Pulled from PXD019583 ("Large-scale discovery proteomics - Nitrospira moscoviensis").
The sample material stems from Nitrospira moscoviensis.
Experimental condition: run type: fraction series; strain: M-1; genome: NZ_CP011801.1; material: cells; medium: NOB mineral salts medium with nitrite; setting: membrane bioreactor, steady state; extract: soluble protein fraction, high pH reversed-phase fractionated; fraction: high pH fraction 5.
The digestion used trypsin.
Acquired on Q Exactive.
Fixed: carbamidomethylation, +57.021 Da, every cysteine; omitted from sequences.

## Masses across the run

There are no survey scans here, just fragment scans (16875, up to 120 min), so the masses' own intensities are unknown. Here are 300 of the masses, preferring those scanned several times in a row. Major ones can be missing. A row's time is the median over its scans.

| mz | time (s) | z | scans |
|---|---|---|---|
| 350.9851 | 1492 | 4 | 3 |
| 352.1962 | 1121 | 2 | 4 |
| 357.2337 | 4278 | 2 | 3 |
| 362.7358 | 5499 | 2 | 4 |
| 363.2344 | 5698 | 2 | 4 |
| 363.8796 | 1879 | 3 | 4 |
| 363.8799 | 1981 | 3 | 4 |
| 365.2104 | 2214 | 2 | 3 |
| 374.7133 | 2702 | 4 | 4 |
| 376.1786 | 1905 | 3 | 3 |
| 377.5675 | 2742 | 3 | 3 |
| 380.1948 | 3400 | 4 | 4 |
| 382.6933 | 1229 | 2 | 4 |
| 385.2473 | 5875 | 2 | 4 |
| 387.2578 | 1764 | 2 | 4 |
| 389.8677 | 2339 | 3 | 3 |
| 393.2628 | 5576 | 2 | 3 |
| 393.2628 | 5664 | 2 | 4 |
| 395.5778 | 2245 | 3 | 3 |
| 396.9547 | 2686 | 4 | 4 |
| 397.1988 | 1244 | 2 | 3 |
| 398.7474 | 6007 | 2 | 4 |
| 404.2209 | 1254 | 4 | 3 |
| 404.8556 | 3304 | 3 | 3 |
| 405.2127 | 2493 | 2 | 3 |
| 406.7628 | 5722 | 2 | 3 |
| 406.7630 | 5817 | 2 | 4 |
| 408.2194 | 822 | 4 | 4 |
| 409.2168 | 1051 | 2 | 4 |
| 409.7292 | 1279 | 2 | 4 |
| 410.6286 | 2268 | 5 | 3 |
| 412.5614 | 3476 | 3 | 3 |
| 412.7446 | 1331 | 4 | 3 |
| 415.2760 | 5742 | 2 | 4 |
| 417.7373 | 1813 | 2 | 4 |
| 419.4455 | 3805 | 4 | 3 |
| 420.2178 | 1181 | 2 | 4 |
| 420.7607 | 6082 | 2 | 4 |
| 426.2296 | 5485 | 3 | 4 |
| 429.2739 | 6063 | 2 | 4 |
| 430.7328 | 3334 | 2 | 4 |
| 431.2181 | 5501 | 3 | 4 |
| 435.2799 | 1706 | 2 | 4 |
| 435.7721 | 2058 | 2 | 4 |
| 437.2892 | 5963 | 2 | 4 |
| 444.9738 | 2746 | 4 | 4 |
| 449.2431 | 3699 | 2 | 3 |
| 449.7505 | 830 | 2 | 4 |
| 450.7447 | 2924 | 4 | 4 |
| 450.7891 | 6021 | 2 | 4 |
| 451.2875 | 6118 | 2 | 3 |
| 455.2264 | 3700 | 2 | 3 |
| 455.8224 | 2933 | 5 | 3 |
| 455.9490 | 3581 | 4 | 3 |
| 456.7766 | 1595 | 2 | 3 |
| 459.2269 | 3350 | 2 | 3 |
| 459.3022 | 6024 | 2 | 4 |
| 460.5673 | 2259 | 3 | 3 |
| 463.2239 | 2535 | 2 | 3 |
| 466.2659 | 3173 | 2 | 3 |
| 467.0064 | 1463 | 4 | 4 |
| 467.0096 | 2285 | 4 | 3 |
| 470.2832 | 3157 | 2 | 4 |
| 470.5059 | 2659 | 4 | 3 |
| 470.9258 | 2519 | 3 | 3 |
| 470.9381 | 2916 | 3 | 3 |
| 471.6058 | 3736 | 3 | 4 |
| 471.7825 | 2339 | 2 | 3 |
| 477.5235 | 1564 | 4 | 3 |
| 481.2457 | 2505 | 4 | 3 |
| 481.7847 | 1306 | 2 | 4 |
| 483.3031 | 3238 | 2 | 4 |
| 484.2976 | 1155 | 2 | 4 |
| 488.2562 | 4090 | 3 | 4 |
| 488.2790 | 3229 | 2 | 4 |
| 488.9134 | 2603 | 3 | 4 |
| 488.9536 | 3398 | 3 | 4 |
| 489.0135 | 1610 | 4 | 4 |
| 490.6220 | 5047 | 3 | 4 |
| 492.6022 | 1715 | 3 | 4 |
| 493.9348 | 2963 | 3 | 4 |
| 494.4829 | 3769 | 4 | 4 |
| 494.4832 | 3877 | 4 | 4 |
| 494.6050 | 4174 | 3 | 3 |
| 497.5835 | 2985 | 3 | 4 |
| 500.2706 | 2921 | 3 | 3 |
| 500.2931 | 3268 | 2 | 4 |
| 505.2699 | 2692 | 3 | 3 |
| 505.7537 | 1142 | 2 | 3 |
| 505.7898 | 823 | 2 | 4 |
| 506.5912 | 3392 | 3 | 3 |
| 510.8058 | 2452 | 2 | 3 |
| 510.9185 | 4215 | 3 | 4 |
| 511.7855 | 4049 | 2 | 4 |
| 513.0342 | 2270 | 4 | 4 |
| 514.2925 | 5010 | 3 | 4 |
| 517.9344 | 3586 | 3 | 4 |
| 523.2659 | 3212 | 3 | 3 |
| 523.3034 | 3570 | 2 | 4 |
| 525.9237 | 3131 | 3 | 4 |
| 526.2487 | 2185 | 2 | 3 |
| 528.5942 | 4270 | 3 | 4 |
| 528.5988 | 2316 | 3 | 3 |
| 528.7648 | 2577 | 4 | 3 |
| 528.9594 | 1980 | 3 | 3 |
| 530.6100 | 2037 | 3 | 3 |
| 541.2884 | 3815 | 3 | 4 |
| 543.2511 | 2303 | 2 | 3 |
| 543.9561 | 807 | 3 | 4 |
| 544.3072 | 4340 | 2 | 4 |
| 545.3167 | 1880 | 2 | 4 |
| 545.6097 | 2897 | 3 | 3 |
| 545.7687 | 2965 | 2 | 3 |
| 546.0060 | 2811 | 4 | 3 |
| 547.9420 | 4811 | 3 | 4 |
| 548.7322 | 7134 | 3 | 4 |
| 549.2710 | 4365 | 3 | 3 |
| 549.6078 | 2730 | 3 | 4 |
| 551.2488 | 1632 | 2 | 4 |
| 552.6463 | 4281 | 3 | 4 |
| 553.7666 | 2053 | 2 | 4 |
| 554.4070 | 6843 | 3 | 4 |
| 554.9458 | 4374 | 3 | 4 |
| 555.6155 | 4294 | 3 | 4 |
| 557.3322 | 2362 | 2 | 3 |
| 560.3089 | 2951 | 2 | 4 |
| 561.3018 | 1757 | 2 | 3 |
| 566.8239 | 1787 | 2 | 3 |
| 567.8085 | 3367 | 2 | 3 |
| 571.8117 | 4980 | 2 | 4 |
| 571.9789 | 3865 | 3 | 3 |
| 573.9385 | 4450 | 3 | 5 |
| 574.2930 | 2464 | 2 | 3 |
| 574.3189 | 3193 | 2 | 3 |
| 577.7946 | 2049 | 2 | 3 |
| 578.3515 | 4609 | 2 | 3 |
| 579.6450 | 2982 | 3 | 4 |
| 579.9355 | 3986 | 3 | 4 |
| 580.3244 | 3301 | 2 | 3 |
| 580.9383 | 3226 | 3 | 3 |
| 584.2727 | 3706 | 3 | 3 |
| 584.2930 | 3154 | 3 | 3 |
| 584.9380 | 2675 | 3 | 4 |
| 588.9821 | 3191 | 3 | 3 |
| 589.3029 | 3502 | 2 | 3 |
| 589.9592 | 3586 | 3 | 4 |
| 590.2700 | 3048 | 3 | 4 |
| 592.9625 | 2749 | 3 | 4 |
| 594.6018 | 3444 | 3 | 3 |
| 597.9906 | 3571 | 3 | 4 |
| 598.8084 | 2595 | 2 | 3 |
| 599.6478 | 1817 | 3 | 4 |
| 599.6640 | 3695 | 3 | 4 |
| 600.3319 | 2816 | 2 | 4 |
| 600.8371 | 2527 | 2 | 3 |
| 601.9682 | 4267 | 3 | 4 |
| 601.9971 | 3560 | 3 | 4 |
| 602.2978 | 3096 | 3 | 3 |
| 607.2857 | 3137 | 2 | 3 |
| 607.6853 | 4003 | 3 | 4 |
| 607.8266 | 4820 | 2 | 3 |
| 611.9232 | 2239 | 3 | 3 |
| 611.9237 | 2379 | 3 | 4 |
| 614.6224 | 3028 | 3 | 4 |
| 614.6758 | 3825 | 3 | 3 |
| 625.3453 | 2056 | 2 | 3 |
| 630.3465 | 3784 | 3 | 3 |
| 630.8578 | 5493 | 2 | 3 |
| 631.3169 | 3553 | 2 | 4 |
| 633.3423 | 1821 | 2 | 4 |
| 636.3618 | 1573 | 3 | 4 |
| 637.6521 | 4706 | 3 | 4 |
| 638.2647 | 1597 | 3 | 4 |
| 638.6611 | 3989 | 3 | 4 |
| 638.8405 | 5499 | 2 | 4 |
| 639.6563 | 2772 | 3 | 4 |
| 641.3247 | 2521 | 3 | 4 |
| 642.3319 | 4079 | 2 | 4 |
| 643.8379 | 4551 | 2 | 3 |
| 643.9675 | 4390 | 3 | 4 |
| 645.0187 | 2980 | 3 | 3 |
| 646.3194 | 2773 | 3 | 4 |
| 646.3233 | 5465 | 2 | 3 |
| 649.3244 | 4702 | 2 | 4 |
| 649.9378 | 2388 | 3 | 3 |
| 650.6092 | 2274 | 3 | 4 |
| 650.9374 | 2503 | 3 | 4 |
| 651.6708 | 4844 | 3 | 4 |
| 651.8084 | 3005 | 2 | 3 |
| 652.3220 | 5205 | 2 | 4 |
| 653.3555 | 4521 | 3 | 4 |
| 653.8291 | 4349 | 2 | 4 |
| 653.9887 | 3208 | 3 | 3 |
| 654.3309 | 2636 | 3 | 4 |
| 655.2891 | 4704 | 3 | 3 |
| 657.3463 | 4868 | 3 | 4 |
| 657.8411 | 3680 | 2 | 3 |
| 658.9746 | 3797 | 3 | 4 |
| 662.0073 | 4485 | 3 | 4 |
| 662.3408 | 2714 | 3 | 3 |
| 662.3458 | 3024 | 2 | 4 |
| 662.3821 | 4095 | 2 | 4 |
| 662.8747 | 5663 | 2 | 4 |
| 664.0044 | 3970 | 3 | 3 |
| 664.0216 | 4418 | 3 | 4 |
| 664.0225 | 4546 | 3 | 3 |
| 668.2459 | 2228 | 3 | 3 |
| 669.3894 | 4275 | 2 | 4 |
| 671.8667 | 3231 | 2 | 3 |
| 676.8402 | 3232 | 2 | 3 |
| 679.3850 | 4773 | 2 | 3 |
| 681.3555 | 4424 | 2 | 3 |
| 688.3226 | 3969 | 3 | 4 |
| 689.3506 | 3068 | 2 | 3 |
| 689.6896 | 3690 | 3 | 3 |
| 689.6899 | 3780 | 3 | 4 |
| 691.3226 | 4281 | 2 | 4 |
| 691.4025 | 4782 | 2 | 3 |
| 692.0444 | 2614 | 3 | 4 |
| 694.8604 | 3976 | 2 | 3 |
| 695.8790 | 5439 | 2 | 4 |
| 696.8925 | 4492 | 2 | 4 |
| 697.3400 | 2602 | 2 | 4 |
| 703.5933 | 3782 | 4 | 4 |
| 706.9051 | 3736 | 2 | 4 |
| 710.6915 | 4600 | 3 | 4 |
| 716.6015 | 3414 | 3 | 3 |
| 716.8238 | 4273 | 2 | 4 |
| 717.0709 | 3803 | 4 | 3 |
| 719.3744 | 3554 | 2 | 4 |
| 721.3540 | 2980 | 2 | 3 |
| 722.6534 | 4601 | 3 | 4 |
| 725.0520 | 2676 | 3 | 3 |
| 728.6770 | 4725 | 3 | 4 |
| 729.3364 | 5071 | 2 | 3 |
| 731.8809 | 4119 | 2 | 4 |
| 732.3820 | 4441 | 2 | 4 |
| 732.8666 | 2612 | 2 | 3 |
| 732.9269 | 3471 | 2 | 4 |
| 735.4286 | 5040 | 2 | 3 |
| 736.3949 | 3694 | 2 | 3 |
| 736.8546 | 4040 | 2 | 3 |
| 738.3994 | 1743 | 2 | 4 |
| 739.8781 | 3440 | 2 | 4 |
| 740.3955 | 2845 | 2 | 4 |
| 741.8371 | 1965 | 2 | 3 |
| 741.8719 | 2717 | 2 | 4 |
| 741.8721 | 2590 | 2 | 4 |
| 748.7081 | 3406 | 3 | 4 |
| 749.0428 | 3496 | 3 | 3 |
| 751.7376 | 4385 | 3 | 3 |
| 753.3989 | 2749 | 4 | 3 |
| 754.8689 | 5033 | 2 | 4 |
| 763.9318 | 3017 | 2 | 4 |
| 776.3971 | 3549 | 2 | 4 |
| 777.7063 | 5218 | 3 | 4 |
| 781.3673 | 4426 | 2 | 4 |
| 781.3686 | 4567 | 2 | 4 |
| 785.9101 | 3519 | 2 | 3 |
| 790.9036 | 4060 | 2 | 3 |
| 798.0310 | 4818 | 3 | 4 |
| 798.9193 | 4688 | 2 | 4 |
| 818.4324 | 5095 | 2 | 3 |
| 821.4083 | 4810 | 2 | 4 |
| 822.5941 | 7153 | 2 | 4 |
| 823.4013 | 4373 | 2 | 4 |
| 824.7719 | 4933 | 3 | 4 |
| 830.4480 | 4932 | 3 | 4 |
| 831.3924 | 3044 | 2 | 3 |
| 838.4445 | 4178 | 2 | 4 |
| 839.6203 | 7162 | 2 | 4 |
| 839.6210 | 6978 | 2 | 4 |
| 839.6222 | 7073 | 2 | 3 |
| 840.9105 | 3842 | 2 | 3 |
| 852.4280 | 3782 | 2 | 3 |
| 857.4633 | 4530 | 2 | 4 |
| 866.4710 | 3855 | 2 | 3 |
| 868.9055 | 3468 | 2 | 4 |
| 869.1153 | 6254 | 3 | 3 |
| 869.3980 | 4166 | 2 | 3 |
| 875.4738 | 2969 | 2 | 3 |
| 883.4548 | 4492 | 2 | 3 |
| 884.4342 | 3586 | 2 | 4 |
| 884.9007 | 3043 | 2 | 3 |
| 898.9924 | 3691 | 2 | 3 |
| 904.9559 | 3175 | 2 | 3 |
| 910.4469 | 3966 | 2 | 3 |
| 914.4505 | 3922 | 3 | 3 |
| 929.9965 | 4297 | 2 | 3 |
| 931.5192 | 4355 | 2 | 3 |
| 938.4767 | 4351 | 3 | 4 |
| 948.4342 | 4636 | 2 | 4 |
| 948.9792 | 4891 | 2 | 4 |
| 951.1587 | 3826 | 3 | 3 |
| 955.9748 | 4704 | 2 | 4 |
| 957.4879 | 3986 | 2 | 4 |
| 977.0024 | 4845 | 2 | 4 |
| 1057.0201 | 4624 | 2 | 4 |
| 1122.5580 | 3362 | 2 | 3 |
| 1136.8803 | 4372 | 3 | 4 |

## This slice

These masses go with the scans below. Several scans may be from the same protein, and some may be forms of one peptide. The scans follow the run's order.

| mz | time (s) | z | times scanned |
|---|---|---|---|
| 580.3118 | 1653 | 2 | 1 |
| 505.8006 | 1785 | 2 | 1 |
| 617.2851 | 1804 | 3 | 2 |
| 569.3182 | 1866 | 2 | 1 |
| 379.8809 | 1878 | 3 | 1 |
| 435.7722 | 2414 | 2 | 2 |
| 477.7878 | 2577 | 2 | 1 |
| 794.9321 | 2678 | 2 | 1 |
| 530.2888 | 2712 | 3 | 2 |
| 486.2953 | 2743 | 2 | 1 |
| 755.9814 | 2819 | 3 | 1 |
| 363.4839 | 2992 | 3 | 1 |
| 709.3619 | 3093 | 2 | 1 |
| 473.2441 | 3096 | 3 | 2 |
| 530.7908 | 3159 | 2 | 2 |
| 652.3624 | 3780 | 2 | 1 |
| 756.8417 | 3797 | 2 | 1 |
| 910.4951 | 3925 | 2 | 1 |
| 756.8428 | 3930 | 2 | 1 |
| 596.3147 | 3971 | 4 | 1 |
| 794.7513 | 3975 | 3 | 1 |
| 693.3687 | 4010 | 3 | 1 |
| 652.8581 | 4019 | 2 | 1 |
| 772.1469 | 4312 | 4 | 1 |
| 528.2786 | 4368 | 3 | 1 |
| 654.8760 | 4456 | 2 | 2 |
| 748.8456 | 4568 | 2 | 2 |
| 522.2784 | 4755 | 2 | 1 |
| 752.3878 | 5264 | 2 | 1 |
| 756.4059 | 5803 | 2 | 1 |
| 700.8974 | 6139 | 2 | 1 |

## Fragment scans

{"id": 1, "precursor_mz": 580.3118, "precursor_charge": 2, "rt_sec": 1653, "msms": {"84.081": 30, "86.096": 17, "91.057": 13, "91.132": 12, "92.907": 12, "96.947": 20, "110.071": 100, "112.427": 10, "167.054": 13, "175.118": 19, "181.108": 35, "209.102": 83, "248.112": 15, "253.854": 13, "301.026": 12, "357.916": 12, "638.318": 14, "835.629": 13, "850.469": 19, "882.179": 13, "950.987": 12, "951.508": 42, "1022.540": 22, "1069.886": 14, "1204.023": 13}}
Peptide: HATVIAFGSTR, 90%
Identified fragments:
86.096: Imm-L/I
110.071: Imm-H
175.118: y(1)
181.108: a(2)
209.102: b(2)
638.318: y(6)
850.469: y(8)
951.508: y(9)
1022.540: y(10)

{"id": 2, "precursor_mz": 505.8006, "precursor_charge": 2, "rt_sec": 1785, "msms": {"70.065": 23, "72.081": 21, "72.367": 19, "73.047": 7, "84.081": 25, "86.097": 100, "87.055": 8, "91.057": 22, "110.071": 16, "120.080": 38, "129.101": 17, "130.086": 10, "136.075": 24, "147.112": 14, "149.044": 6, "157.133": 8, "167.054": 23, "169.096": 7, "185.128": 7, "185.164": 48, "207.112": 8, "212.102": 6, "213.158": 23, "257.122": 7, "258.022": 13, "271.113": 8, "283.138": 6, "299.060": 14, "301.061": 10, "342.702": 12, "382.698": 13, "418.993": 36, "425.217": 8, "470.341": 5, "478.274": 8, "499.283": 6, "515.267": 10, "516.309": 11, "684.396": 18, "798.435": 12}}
Peptide: IVNPAGGAALK, 90%
Identified fragments:
70.065: Imm-P
72.081: Imm-V
84.081: Imm-K-NH3
86.097: Imm-L/I
87.055: Imm-N
129.101: y(1)-H2O
130.086: y(1)-NH3
147.112: y(1)
157.133: internal AL-CO
169.096: internal PA
185.128: internal AL
185.164: a(2)
212.102: internal NP
213.158: b(2)
257.122: internal AGGA
283.138: internal NPA
342.702: y(8)^2
499.283: y(6)-NH3
516.309: y(6)
684.396: y(8)
798.435: y(9)

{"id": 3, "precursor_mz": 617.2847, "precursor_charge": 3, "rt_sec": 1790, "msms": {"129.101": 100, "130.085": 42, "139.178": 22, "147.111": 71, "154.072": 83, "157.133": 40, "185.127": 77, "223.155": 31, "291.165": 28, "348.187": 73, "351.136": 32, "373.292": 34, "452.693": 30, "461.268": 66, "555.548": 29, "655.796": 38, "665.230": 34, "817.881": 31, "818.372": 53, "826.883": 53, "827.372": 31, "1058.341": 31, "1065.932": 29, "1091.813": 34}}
Peptide: unidentified

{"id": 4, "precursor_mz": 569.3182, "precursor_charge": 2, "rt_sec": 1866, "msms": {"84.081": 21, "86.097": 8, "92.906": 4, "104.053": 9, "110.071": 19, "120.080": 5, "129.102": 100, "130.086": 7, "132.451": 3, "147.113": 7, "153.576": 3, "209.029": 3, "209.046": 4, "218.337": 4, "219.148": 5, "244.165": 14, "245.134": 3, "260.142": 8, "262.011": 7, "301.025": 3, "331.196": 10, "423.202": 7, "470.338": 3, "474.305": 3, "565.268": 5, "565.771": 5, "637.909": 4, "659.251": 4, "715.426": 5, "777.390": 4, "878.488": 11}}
Peptide: MKYVTLASPK, 99%
Identified fragments:
84.081: Imm-K-NH3
86.097: Imm-L/I
104.053: Imm-M
129.102: y(1)-H2O
130.086: y(1)-NH3
147.113: y(1)
244.165: y(2)
260.142: b(2)
331.196: y(3)
423.202: b(3)
715.426: y(7)
878.488: y(8)

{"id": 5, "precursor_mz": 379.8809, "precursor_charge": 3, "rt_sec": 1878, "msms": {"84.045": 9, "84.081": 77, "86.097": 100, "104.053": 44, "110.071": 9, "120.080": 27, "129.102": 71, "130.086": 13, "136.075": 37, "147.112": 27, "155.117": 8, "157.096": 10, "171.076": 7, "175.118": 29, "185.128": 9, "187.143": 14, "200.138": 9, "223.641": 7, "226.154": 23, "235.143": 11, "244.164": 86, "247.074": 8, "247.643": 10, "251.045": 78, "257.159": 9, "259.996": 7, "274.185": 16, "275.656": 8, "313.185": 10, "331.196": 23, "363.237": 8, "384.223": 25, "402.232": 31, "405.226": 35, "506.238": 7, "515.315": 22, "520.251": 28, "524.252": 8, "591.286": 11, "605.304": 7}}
The same neutral mass as scan 4, in a different charge state and at about the same time. Shared peaks include scan 4's y(1), y(2) and y(3).
Peptide: MKYVTLASPK, 98%
Identified fragments:
84.081: Imm-K-NH3
86.097: Imm-L/I
104.053: Imm-M
129.102: y(1)-H2O
130.086: y(1)-NH3
136.075: Imm-Y
147.112: y(1)
157.096: y(3)-H2O^2
185.128: internal LA
226.154: y(2)-H2O
244.164: y(2)
313.185: y(3)-H2O
331.196: y(3)
384.223: y(4)-H2O
402.232: y(4)
515.315: y(5)
605.304: b(5)-H2O

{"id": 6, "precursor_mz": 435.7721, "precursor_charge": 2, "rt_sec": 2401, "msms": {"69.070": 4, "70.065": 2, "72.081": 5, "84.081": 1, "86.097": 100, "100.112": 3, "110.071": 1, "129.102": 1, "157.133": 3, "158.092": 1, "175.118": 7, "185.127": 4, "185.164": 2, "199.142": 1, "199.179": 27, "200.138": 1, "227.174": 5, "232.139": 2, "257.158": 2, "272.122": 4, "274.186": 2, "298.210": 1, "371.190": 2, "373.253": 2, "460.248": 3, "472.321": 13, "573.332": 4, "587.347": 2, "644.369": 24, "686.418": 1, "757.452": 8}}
Peptide: ILGDVVVR, 99%
Identified fragments:
72.081: Imm-V
86.097: Imm-L/I
158.092: y(1)-NH3
175.118: y(1)
199.142: internal VV
199.179: a(2)
227.174: b(2)
257.158: y(2)-NH3
272.122: internal GDV
274.186: y(2)
298.210: internal VVV
371.190: internal GDVV
373.253: y(3)
472.321: y(4)
587.347: y(5)
644.369: y(6)
757.452: y(7)

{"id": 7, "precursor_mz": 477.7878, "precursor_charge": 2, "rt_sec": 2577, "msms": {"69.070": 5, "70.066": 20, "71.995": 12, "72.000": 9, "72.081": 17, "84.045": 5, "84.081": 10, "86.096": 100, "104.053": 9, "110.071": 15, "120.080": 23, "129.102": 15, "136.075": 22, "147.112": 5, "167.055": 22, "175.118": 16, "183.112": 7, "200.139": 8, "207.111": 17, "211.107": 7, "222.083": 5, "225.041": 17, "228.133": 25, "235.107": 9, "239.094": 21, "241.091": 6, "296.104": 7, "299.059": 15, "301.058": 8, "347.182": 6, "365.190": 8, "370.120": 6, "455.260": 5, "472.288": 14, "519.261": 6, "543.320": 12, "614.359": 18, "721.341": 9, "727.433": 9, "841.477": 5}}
Peptide: INLAAPISR, 99%
Identified fragments:
70.066: Imm-P
86.096: Imm-L/I
175.118: y(1)
200.139: a(2)
211.107: b(2)-NH3
228.133: b(2)
455.260: y(4)-NH3
472.288: y(4)
543.320: y(5)
614.359: y(6)
727.433: y(7)
841.477: y(8)

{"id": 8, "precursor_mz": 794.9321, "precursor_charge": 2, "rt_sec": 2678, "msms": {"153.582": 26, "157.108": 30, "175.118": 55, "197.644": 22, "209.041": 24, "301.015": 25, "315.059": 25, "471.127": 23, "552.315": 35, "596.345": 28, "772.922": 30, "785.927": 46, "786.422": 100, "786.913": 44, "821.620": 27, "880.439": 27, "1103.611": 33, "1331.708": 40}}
Peptide: RTPMPPAELPPVAGR, 90%
Identified fragments:
157.108: y(1)-H2O
175.118: y(1)
552.315: y(11)^2
596.345: y(6)
785.927: parent-H2O^2
786.422: parent-NH3^2
880.439: b(8)
1103.611: y(11)
1331.708: y(13)

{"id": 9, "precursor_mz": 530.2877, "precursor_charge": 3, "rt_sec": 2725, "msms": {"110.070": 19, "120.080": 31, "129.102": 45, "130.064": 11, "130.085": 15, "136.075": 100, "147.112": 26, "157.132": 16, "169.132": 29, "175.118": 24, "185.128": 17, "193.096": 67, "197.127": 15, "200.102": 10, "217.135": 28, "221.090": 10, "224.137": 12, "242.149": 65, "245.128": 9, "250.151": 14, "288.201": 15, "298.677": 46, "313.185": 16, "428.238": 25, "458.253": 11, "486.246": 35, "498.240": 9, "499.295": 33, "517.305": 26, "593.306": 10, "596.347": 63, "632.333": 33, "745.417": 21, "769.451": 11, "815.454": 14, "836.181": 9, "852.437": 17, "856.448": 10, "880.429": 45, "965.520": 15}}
Same neutral mass as scan 8, at another charge. The peaks in common include that scan's b(8), y(1) and y(6).
Peptide: RTPMPPAELPPVAGR, 90%
Identified fragments:
175.118: y(1)
250.151: y(5)^2
298.677: y(6)^2
458.253: a(4)
486.246: b(4)
499.295: y(5)
596.347: y(6)
852.437: a(8)
880.429: b(8)

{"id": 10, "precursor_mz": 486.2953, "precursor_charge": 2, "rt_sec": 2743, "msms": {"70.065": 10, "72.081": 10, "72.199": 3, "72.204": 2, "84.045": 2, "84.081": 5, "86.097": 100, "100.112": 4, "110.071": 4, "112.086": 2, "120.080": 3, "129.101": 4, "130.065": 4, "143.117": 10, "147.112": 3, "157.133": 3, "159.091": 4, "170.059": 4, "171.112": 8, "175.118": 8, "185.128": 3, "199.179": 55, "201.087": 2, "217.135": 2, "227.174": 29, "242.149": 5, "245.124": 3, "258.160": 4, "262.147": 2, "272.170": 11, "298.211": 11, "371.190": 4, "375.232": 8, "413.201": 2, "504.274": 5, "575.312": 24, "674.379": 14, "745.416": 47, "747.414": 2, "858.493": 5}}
Peptide: LLAVAEISR, 99%
Identified fragments:
72.081: Imm-V
84.045: Imm-E-H2O
86.097: Imm-L/I
112.086: Imm-R-NH3
143.117: internal AV-CO
157.133: internal LA-CO
171.112: internal AV
175.118: y(1)
185.128: internal LA
199.179: a(2)
201.087: internal AE
227.174: b(2)
242.149: internal AVA
245.124: y(2)-NH3
262.147: y(2)
298.211: b(3)
371.190: internal AVAE
375.232: y(3)
504.274: y(4)
575.312: y(5)
674.379: y(6)
745.416: y(7)
858.493: y(8)

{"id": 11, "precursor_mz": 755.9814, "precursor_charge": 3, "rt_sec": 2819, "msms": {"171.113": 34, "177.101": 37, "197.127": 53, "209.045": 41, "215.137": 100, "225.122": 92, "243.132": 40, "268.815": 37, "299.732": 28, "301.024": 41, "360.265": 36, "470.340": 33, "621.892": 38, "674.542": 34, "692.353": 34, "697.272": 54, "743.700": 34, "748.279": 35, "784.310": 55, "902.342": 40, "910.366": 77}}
Peptide: ELGFPLNHDCGGNASCTTCR, 90%
Identified fragments:
171.113: internal LG
215.137: a(2)
225.122: b(2)-H2O
243.132: b(2)
697.272: y(5)
748.279: y(13)^2
784.310: y(6)
910.366: y(16)^2

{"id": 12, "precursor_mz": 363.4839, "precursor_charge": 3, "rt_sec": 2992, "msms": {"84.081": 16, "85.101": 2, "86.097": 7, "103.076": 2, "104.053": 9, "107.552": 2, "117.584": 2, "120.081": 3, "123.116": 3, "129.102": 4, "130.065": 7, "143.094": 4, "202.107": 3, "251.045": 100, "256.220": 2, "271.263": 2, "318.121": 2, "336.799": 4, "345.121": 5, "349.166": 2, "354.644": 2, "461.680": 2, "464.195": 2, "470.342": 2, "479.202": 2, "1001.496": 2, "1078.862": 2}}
Peptide: unknown

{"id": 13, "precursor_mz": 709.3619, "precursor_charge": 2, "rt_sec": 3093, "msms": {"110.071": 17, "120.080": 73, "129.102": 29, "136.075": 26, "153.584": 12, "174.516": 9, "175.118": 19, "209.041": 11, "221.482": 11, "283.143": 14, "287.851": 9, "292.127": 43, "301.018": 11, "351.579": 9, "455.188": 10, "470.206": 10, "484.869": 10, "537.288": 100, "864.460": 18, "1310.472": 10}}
Peptide: SGFYVIVDPQHR, 90%
Identified fragments:
110.071: Imm-H
120.080: Imm-F
136.075: Imm-Y
175.118: y(1)
292.127: b(3)
455.188: b(4)
537.288: y(4)
864.460: y(7)

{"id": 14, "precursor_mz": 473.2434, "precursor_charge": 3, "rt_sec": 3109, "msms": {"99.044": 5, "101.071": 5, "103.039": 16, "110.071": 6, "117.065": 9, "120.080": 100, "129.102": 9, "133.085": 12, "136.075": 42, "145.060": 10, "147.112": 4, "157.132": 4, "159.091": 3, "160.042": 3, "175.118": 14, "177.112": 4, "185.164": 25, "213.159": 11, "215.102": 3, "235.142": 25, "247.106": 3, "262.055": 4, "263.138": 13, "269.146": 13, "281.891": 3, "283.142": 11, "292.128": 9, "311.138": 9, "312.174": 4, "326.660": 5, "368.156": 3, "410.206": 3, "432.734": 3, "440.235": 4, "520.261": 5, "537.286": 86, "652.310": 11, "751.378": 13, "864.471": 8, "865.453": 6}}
The same neutral mass as scan 13, at another charge and at about the same time. The peaks in common include that scan's b(3), y(1), y(4) and y(7).
Peptide: SGFYVIVDPQHR, 99%
Identified fragments:
101.071: Imm-Q
110.071: Imm-H
117.065: a(2)
120.080: Imm-F
136.075: Imm-Y
145.060: b(2)
175.118: y(1)
185.164: internal VI-CO
213.159: internal VI
215.102: internal VD
235.142: internal YV-CO
263.138: internal YV
269.146: y(4)^2
283.142: internal FY-CO
292.128: b(3)
311.138: internal FY
312.174: y(2)
326.660: y(5)^2
368.156: internal GFY
410.206: internal FYV
432.734: y(7)^2
440.235: y(3)
520.261: y(4)-NH3
537.286: y(4)
652.310: y(5)
751.378: y(6)
864.471: y(7)

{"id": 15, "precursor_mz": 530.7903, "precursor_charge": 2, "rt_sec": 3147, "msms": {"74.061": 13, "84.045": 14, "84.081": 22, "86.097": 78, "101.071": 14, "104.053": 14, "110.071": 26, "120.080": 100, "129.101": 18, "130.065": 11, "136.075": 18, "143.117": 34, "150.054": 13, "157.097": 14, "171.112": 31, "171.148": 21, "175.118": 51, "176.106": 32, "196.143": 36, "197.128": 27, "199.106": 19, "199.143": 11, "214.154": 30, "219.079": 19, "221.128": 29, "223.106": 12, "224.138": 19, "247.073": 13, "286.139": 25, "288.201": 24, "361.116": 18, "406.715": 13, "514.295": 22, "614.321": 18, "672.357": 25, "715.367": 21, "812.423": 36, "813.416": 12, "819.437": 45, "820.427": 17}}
Peptide: QIFSAPELR, 99%
Identified fragments:
84.045: Imm-E-H2O
86.097: Imm-L/I
101.071: a(1)
120.080: Imm-F
175.118: y(1)
214.154: a(2)
224.138: b(2)-H2O
288.201: y(2)
514.295: y(4)
672.357: y(6)
819.437: y(7)

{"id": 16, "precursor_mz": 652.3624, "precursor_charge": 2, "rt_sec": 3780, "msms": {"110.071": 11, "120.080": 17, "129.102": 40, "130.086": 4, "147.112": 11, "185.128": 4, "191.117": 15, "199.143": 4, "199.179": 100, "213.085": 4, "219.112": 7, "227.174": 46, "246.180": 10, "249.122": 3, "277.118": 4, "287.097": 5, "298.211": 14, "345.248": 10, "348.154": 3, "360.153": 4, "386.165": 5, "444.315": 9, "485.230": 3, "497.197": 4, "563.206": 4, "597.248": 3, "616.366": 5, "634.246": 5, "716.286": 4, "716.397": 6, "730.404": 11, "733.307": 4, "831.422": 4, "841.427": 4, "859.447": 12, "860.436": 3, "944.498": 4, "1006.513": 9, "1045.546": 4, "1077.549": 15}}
Peptide: IIAFENGDVVVK, 99%
Identified fragments:
120.080: Imm-F
129.102: y(1)-H2O
130.086: y(1)-NH3
147.112: y(1)
185.128: internal IA
191.117: internal AF-CO
199.143: internal VV
199.179: a(2)
219.112: internal AF
227.174: b(2)
246.180: y(2)
249.122: internal FE-CO
277.118: internal FE
287.097: internal NGD
298.211: b(3)
345.248: y(3)
348.154: internal AFE
386.165: internal NGDV
444.315: y(4)
616.366: y(6)
730.404: y(7)
859.447: y(8)
1006.513: y(9)
1077.549: y(10)

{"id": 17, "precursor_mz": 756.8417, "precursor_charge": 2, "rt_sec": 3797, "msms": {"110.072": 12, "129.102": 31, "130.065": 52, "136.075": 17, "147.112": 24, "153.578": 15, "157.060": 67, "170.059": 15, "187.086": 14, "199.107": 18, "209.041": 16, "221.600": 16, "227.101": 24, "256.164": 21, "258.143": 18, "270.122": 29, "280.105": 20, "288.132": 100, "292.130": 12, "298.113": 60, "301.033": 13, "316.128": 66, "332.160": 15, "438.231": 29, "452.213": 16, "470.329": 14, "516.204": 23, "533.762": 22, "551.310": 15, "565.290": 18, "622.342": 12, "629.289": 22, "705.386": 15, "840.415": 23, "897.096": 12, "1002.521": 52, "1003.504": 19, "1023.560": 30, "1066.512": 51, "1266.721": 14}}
Peptide: EWMPEAM[+15.9949]AIYQK, 99%
Identified fragments:
129.102: y(1)-H2O
136.075: Imm-Y
147.112: y(1)
258.143: y(2)-NH3
288.132: a(2)
298.113: b(2)-H2O
316.128: b(2)
332.160: internal M[+15.9949]AI
438.231: y(3)
516.204: internal PEAM[+15.9949]A
533.762: y(9)^2
551.310: y(4)
622.342: y(5)
629.289: internal PEAM[+15.9949]AI
705.386: y(6)-CH4SO
840.415: y(7)
1002.521: y(9)-CH4SO
1066.512: y(9)

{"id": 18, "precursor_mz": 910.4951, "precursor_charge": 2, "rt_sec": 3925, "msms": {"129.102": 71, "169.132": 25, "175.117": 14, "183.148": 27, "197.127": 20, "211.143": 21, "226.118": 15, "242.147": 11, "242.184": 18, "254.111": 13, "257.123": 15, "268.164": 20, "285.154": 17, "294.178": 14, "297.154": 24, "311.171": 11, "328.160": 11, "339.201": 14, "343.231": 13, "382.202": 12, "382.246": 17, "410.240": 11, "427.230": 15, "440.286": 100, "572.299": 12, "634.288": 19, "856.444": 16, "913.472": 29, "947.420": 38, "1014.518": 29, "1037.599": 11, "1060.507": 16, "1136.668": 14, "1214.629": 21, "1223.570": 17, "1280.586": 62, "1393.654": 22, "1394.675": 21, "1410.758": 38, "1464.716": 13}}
Peptide: AGAPLPVSLTGPNQDALAK, 90%
Identified fragments:
129.102: y(1)-H2O
297.154: b(4)
382.246: a(5)
410.240: b(5)
856.444: y(8)
913.472: y(9)
1014.518: y(10)
1214.629: y(12)
1410.758: y(14)

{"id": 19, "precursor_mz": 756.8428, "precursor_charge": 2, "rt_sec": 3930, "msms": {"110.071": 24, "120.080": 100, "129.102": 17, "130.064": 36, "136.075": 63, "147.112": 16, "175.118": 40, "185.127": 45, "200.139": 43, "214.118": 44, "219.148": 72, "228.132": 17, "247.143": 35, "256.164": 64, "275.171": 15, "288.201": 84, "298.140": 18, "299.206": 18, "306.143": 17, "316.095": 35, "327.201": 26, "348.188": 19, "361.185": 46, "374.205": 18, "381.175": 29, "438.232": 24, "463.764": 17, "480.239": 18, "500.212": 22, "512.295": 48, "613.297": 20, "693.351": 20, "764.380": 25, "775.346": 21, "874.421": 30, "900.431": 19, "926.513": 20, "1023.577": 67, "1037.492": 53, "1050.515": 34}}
Peptide: EWM[+15.9949]PEAMAIYQK, 75%; or EWMPEAM[+15.9949]AIYQK, 15%
Identified fragments (best match):
129.102: y(1)-H2O
136.075: Imm-Y
147.112: y(1)
275.171: y(2)
438.232: y(3)
1050.515: y(9)

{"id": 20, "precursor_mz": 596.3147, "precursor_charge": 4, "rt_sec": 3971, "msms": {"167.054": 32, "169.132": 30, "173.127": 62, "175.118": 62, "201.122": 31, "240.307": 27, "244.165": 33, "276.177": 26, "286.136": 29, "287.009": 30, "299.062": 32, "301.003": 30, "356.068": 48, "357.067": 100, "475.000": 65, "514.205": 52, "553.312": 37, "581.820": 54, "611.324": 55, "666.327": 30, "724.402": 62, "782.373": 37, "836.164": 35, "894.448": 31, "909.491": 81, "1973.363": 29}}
Peptide: VGEVVEHTAAVGAGPVNALDHALR, 90%
Identified fragments:
175.118: y(1)
286.136: b(3)
553.312: y(10)^2
581.820: y(11)^2
611.324: y(5)
724.402: y(6)
909.491: y(8)

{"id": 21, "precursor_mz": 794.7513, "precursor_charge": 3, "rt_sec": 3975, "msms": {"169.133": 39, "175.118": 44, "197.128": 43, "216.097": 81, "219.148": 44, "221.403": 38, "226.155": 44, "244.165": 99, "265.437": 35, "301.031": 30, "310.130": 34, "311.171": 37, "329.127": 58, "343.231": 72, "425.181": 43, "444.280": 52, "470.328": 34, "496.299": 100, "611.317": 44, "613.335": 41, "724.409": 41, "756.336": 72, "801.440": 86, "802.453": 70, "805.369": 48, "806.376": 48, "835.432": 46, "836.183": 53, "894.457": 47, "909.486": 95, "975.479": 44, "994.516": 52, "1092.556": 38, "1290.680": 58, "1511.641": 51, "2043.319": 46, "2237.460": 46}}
The same neutral mass as scan 20, in a different charge state and at about the same time. Recurring here: that scan's y(1), y(5), y(6) and y(8).
Peptide: VGEVVEHTAAVGAGPVNALDHALR, 90%
Identified fragments:
175.118: y(1)
311.171: internal PVN
496.299: y(4)
611.317: y(5)
724.409: y(6)
909.486: y(8)
975.479: b(10)-H2O
1092.556: b(11)
1290.680: y(13)

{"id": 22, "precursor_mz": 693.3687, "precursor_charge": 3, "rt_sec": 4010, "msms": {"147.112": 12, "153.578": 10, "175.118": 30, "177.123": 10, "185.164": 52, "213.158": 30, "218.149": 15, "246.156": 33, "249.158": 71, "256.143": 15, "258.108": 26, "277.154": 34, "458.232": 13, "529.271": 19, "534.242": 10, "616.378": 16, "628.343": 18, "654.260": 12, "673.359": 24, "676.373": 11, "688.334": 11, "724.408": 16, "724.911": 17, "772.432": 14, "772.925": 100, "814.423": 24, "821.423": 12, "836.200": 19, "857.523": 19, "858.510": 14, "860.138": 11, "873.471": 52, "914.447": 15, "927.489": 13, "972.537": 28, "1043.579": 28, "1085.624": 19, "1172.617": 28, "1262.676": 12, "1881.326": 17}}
Peptide: YLEQPPAGHLDAAVTQIVR, 90%
Identified fragments:
175.118: y(1)
249.158: a(2)
258.108: internal DAA
277.154: b(2)
616.378: y(5)
724.408: y(14)^2
724.911: y(14)^2 M+1
772.925: y(15)^2
857.523: y(8)
972.537: y(9)
1085.624: y(10)
1262.676: y(12)-NH3

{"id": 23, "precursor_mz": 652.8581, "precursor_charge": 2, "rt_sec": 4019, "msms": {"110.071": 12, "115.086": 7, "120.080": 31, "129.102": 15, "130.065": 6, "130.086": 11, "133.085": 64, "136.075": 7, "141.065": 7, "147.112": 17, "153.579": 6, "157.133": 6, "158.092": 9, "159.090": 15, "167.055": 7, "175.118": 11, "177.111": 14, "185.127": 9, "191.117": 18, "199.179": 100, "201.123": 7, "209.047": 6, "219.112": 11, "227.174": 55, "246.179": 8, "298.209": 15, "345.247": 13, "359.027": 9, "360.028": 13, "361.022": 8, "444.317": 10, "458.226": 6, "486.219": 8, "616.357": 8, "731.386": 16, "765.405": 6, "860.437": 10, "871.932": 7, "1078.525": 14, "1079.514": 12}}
Against scan 16, the neutral mass is about 0.99 Da heavier. The peaks in common include scan 16's b(2), b(3), y(1), y(2), y(3), y(4) and y(6). Shifted by that mass: that scan's y(7) to 731.386, y(8) to 860.437, y(10) to 1078.525.
Peptide: IIAFEN[+0.9840]GDVVVK, 99%
Identified fragments:
120.080: Imm-F
129.102: y(1)-H2O
130.086: y(1)-NH3
147.112: y(1)
157.133: internal IA-CO
185.127: internal IA
191.117: internal AF-CO
199.179: a(2)
219.112: internal AF
227.174: b(2)
246.179: y(2)
298.209: b(3)
345.247: y(3)
444.317: y(4)
616.357: y(6)
731.386: y(7)
860.437: y(8)
1078.525: y(10)

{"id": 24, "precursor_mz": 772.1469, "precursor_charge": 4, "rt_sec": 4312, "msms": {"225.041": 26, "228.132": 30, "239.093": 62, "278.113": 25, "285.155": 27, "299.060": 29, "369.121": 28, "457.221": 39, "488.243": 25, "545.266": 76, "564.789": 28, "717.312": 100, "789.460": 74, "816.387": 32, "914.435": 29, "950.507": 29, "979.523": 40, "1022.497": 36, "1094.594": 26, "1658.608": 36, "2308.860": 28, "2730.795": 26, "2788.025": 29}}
Peptide: GLADWVDKKDPPLRPLDPASPVGDGPESR picked at isotope +1, 60%
Identified fragments:
457.221: y(9)^2
488.243: y(4)
545.266: y(5)
564.789: b(10)^2
717.312: y(7)
816.387: y(8)
950.507: b(17)-NH3^2

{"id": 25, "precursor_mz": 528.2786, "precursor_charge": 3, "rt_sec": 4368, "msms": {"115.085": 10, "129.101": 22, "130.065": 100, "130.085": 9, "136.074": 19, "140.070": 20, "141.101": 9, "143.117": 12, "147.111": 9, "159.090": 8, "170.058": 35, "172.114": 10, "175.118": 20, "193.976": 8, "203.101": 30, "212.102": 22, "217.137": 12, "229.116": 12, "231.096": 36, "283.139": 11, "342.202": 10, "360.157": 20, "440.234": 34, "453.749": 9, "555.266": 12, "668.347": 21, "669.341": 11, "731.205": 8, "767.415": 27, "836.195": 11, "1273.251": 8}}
Peptide: TEMLDLIVIDGHAR, 99%
Identified fragments:
175.118: y(1)
203.101: a(2)
231.096: b(2)
342.202: internal LDL
360.157: internal MLD
440.234: y(4)
555.266: y(5)
668.347: y(6)
669.341: b(12)^2
767.415: y(7)

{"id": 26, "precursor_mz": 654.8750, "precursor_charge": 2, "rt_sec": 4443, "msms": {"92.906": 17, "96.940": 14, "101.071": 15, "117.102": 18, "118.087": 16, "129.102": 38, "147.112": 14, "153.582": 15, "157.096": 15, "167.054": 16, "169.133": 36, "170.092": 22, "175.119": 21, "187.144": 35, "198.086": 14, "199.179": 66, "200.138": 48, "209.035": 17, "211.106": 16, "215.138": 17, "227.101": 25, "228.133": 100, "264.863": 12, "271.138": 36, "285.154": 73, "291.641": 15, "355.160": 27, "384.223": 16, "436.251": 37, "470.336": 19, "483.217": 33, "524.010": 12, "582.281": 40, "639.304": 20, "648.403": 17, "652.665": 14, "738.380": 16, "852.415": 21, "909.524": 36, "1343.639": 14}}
Peptide: unidentified

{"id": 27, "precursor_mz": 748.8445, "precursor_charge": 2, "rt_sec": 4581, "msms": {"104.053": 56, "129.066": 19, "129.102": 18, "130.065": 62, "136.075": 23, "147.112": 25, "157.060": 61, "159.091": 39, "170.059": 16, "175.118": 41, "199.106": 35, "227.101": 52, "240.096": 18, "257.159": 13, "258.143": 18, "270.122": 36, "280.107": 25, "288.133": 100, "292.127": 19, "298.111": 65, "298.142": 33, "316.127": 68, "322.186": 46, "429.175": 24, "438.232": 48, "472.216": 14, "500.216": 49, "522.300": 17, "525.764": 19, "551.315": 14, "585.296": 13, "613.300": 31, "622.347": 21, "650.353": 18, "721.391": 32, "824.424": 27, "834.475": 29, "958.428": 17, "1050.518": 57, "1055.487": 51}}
Relative to scan 17, this peptide measures about 15.99 Da lighter. The peaks in common include scan 17's b(2), y(1), y(3), y(4) and y(5). Shifted by that mass, divided by the ion's charge: that scan's y(7) to 824.424, y(9) to 1050.518, y(9)^2 to 525.764.
Peptide: EWMPEAMAIYQK, 99%
Identified fragments:
104.053: Imm-M
129.102: y(1)-H2O
136.075: Imm-Y
147.112: y(1)
159.091: Imm-W
257.159: y(2)-H2O
258.143: y(2)-NH3
288.133: a(2)
316.127: b(2)
429.175: internal MPEA
438.232: y(3)
500.216: internal PEAMA
525.764: y(9)^2
551.315: y(4)
613.300: internal PEAMAI
622.347: y(5)
824.424: y(7)
1050.518: y(9)

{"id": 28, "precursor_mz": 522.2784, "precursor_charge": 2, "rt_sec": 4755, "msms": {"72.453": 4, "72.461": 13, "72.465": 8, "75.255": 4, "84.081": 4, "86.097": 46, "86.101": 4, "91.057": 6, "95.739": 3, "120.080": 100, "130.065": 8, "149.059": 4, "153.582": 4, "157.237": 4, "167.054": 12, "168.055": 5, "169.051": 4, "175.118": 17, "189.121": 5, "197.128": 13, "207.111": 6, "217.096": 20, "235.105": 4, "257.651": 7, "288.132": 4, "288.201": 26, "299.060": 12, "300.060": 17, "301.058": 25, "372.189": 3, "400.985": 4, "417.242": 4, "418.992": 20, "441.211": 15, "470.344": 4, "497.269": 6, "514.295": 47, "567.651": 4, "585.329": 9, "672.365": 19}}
Relative to scan 15, the neutral mass is about 17.02 Da lighter. Recurring here: scan 15's y(1), y(2), y(4) and y(6).
Peptide: [-17.0265]-QIFSAPELR, 99%
Identified fragments:
86.097: Imm-L/I
120.080: Imm-F
175.118: y(1)
197.128: a(2)
207.111: b(2)-H2O
217.096: internal FS-H2O
235.105: internal FS
257.651: y(4)^2
288.201: y(2)
372.189: b(3)
417.242: y(3)
441.211: b(4)-H2O
497.269: y(4)-NH3
514.295: y(4)
585.329: y(5)
672.365: y(6)

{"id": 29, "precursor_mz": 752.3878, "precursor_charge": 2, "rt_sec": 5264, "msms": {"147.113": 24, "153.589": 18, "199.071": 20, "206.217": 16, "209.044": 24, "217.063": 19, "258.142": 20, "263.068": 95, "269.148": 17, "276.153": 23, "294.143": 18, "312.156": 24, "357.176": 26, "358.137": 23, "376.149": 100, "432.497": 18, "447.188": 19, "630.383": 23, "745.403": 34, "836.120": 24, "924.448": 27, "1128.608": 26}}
Peptide: M[+15.9949]DLAAQLDQLIEK, 99%
Identified fragments:
147.113: y(1)
199.071: b(2)-CH4SO
258.142: y(2)-H2O
263.068: b(2)
276.153: y(2)
312.156: b(3)-CH4SO
357.176: internal QLD
358.137: b(3)-H2O
376.149: b(3)
447.188: b(4)
630.383: y(5)
745.403: y(6)
1128.608: y(10)

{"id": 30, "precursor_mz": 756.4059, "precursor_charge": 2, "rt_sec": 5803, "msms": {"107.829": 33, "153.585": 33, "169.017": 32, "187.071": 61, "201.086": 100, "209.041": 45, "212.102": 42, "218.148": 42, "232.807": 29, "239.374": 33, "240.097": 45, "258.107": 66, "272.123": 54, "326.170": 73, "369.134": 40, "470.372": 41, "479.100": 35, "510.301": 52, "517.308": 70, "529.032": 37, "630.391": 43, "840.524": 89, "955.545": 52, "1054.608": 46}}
Peptide: EGAEAVDPLLWLAK, 99%
Identified fragments:
187.071: b(2)
201.086: internal AE
218.148: y(2)
240.097: b(3)-H2O
258.107: b(3)
272.123: internal AEA
326.170: internal DPL
369.134: b(4)-H2O
510.301: internal PLLW
517.308: y(4)
630.391: y(5)
840.524: y(7)
955.545: y(8)
1054.608: y(9)

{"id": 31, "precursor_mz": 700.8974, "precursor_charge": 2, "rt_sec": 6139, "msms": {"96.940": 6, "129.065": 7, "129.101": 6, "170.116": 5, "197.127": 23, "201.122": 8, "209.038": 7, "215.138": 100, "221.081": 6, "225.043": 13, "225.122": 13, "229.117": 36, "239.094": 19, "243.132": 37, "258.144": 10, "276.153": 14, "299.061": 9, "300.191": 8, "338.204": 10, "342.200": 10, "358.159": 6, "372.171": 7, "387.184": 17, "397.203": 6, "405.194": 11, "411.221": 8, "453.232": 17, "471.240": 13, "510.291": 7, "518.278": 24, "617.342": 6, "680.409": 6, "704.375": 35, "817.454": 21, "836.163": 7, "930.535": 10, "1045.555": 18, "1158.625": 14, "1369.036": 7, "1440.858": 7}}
Peptide: EIIDLLSVLEEK, 99%
Identified fragments:
129.101: y(1)-H2O
201.122: internal LS
215.138: a(2)
225.122: b(2)-H2O
229.117: internal ID
243.132: b(2)
258.144: y(2)-H2O
276.153: y(2)
300.191: internal LSV
338.204: b(3)-H2O
342.200: internal IID
372.171: internal LEE
387.184: y(3)-H2O
405.194: y(3)
453.232: b(4)-H2O
471.240: b(4)
518.278: y(4)
617.342: y(5)
704.375: y(6)
817.454: y(7)
930.535: y(8)
1045.555: y(9)

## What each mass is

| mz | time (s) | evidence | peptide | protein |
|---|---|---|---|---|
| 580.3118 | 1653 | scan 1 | HATVIAFGSTR | Citramalate synthase (A0A0K2GIQ1) |
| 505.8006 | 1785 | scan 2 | IVNPAGGAALK | PKD/Chitinase domain-containing protein (A0A0K2GGH1) |
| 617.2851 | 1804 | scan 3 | unknown | - |
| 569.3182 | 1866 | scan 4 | MKYVTLASPK | DUF1844 domain-containing protein (A0A0K2GAC3) |
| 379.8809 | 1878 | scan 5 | MKYVTLASPK | DUF1844 domain-containing protein (A0A0K2GAC3) |
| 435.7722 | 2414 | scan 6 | ILGDVVVR | fdx |
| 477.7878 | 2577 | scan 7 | INLAAPISR | hrpB |
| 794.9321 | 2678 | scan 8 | RTPMPPAELPPVAGR | Putative Peptidase M48, Ste24p (A0A0K2G8I6) |
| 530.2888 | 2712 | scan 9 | RTPMPPAELPPVAGR | Putative Peptidase M48, Ste24p (A0A0K2G8I6) |
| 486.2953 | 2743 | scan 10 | LLAVAEISR | PKD/Chitinase domain-containing protein (A0A0K2GGH1) |
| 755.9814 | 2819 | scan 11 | ELGFPLNHDCGGNASCTTCR | fdx |
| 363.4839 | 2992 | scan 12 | unknown | - |
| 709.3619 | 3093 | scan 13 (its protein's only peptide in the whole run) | SGFYVIVDPQHR | Uncharacterized protein (A0A0K2GFZ0) (rests on one peptide) |
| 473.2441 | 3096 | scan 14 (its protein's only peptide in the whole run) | SGFYVIVDPQHR | Uncharacterized protein (A0A0K2GFZ0) (rests on one peptide) |
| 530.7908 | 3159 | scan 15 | QIFSAPELR | 2-oxoadipate dioxygenase/decarboxylase (A0A0K2GIL1) |
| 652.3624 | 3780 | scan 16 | IIAFENGDVVVK | DUF3386 family protein (A0A0K2GCX5) |
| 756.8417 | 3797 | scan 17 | EWMPEAM[+15.9949]AIYQK | Putative Peptidase M48, Ste24p (A0A0K2G8I6) |
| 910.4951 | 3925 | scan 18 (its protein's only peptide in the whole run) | AGAPLPVSLTGPNQDALAK | fhs (rests on one peptide) |
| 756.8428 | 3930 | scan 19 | EWM[+15.9949]PEAMAIYQK (site uncertain) | Putative Peptidase M48, Ste24p (A0A0K2G8I6) |
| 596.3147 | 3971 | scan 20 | VGEVVEHTAAVGAGPVNALDHALR | Citramalate synthase (A0A0K2GIQ1) |
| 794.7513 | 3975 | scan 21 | VGEVVEHTAAVGAGPVNALDHALR | Citramalate synthase (A0A0K2GIQ1) |
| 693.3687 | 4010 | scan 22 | YLEQPPAGHLDAAVTQIVR | hrpB |
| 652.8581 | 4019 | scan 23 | IIAFEN[+0.9840]GDVVVK | DUF3386 family protein (A0A0K2GCX5) |
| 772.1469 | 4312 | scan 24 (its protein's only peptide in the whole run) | GLADWVDKKDPPLRPLDPASPVGDGPESR picked at isotope +1 (uncertain) | Uncharacterized protein (A0A0K2GFZ0), if the peptide is right (rests on one peptide) |
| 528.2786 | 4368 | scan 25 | TEMLDLIVIDGHAR | sdhA |
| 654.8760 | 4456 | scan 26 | unknown | - |
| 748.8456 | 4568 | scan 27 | EWMPEAMAIYQK | Putative Peptidase M48, Ste24p (A0A0K2G8I6) |
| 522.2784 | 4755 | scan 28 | [-17.0265]-QIFSAPELR | 2-oxoadipate dioxygenase/decarboxylase (A0A0K2GIL1) |
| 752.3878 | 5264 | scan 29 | M[+15.9949]DLAAQLDQLIEK | 2-oxoadipate dioxygenase/decarboxylase (A0A0K2GIL1) |
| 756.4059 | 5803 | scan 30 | EGAEAVDPLLWLAK | Putative Murein hydrolase EnvC (A0A0K2GG90) |
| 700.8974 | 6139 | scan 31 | EIIDLLSVLEEK | DUF1844 domain-containing protein (A0A0K2GAC3) |

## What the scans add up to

- Scans 1, 20 and 21: 2 peptides of Citramalate synthase (NITMOv2_4464, A0A0K2GIQ1). These scans cover residues 67-77 and 422-445 of its 520 residues.
- Scans 2 and 10: 2 peptides of PKD/Chitinase domain-containing protein (NITMOv2_3663, A0A0K2GGH1). These scans cover residues 35-45 and 142-150 of its 371 residues.
- Scans 4, 5 and 31: 2 peptides of DUF1844 domain-containing protein (NITMOv2_1111, A0A0K2GAC3). These scans cover residues 89-100 and 122-131 of its 131 residues.
- Scans 6 and 11: 2 peptides of 2Fe-2S ferredoxin (fdx, A0A0K2GIL7). These scans cover residues 28-47 and 86-93 of its 115 residues.
- Scans 7 and 22: 2 peptides of ATP-dependent RNA helicase HrpB (hrpB, A0A0K2GCM0). These scans cover residues 188-206 and 578-586 of its 840 residues.
- Scans 8, 9, 17, 19 and 27: 2 peptides of Putative Peptidase M48, Ste24p (NITMOv2_0851, A0A0K2G8I6). These scans cover residues 263-289 of its 289 residues.
- Scans 15, 28 and 29: 2 peptides of 2-oxoadipate dioxygenase/decarboxylase (NITMOv2_4410, A0A0K2GIL1). These scans cover residues 1-13 and 155-163 of its 198 residues.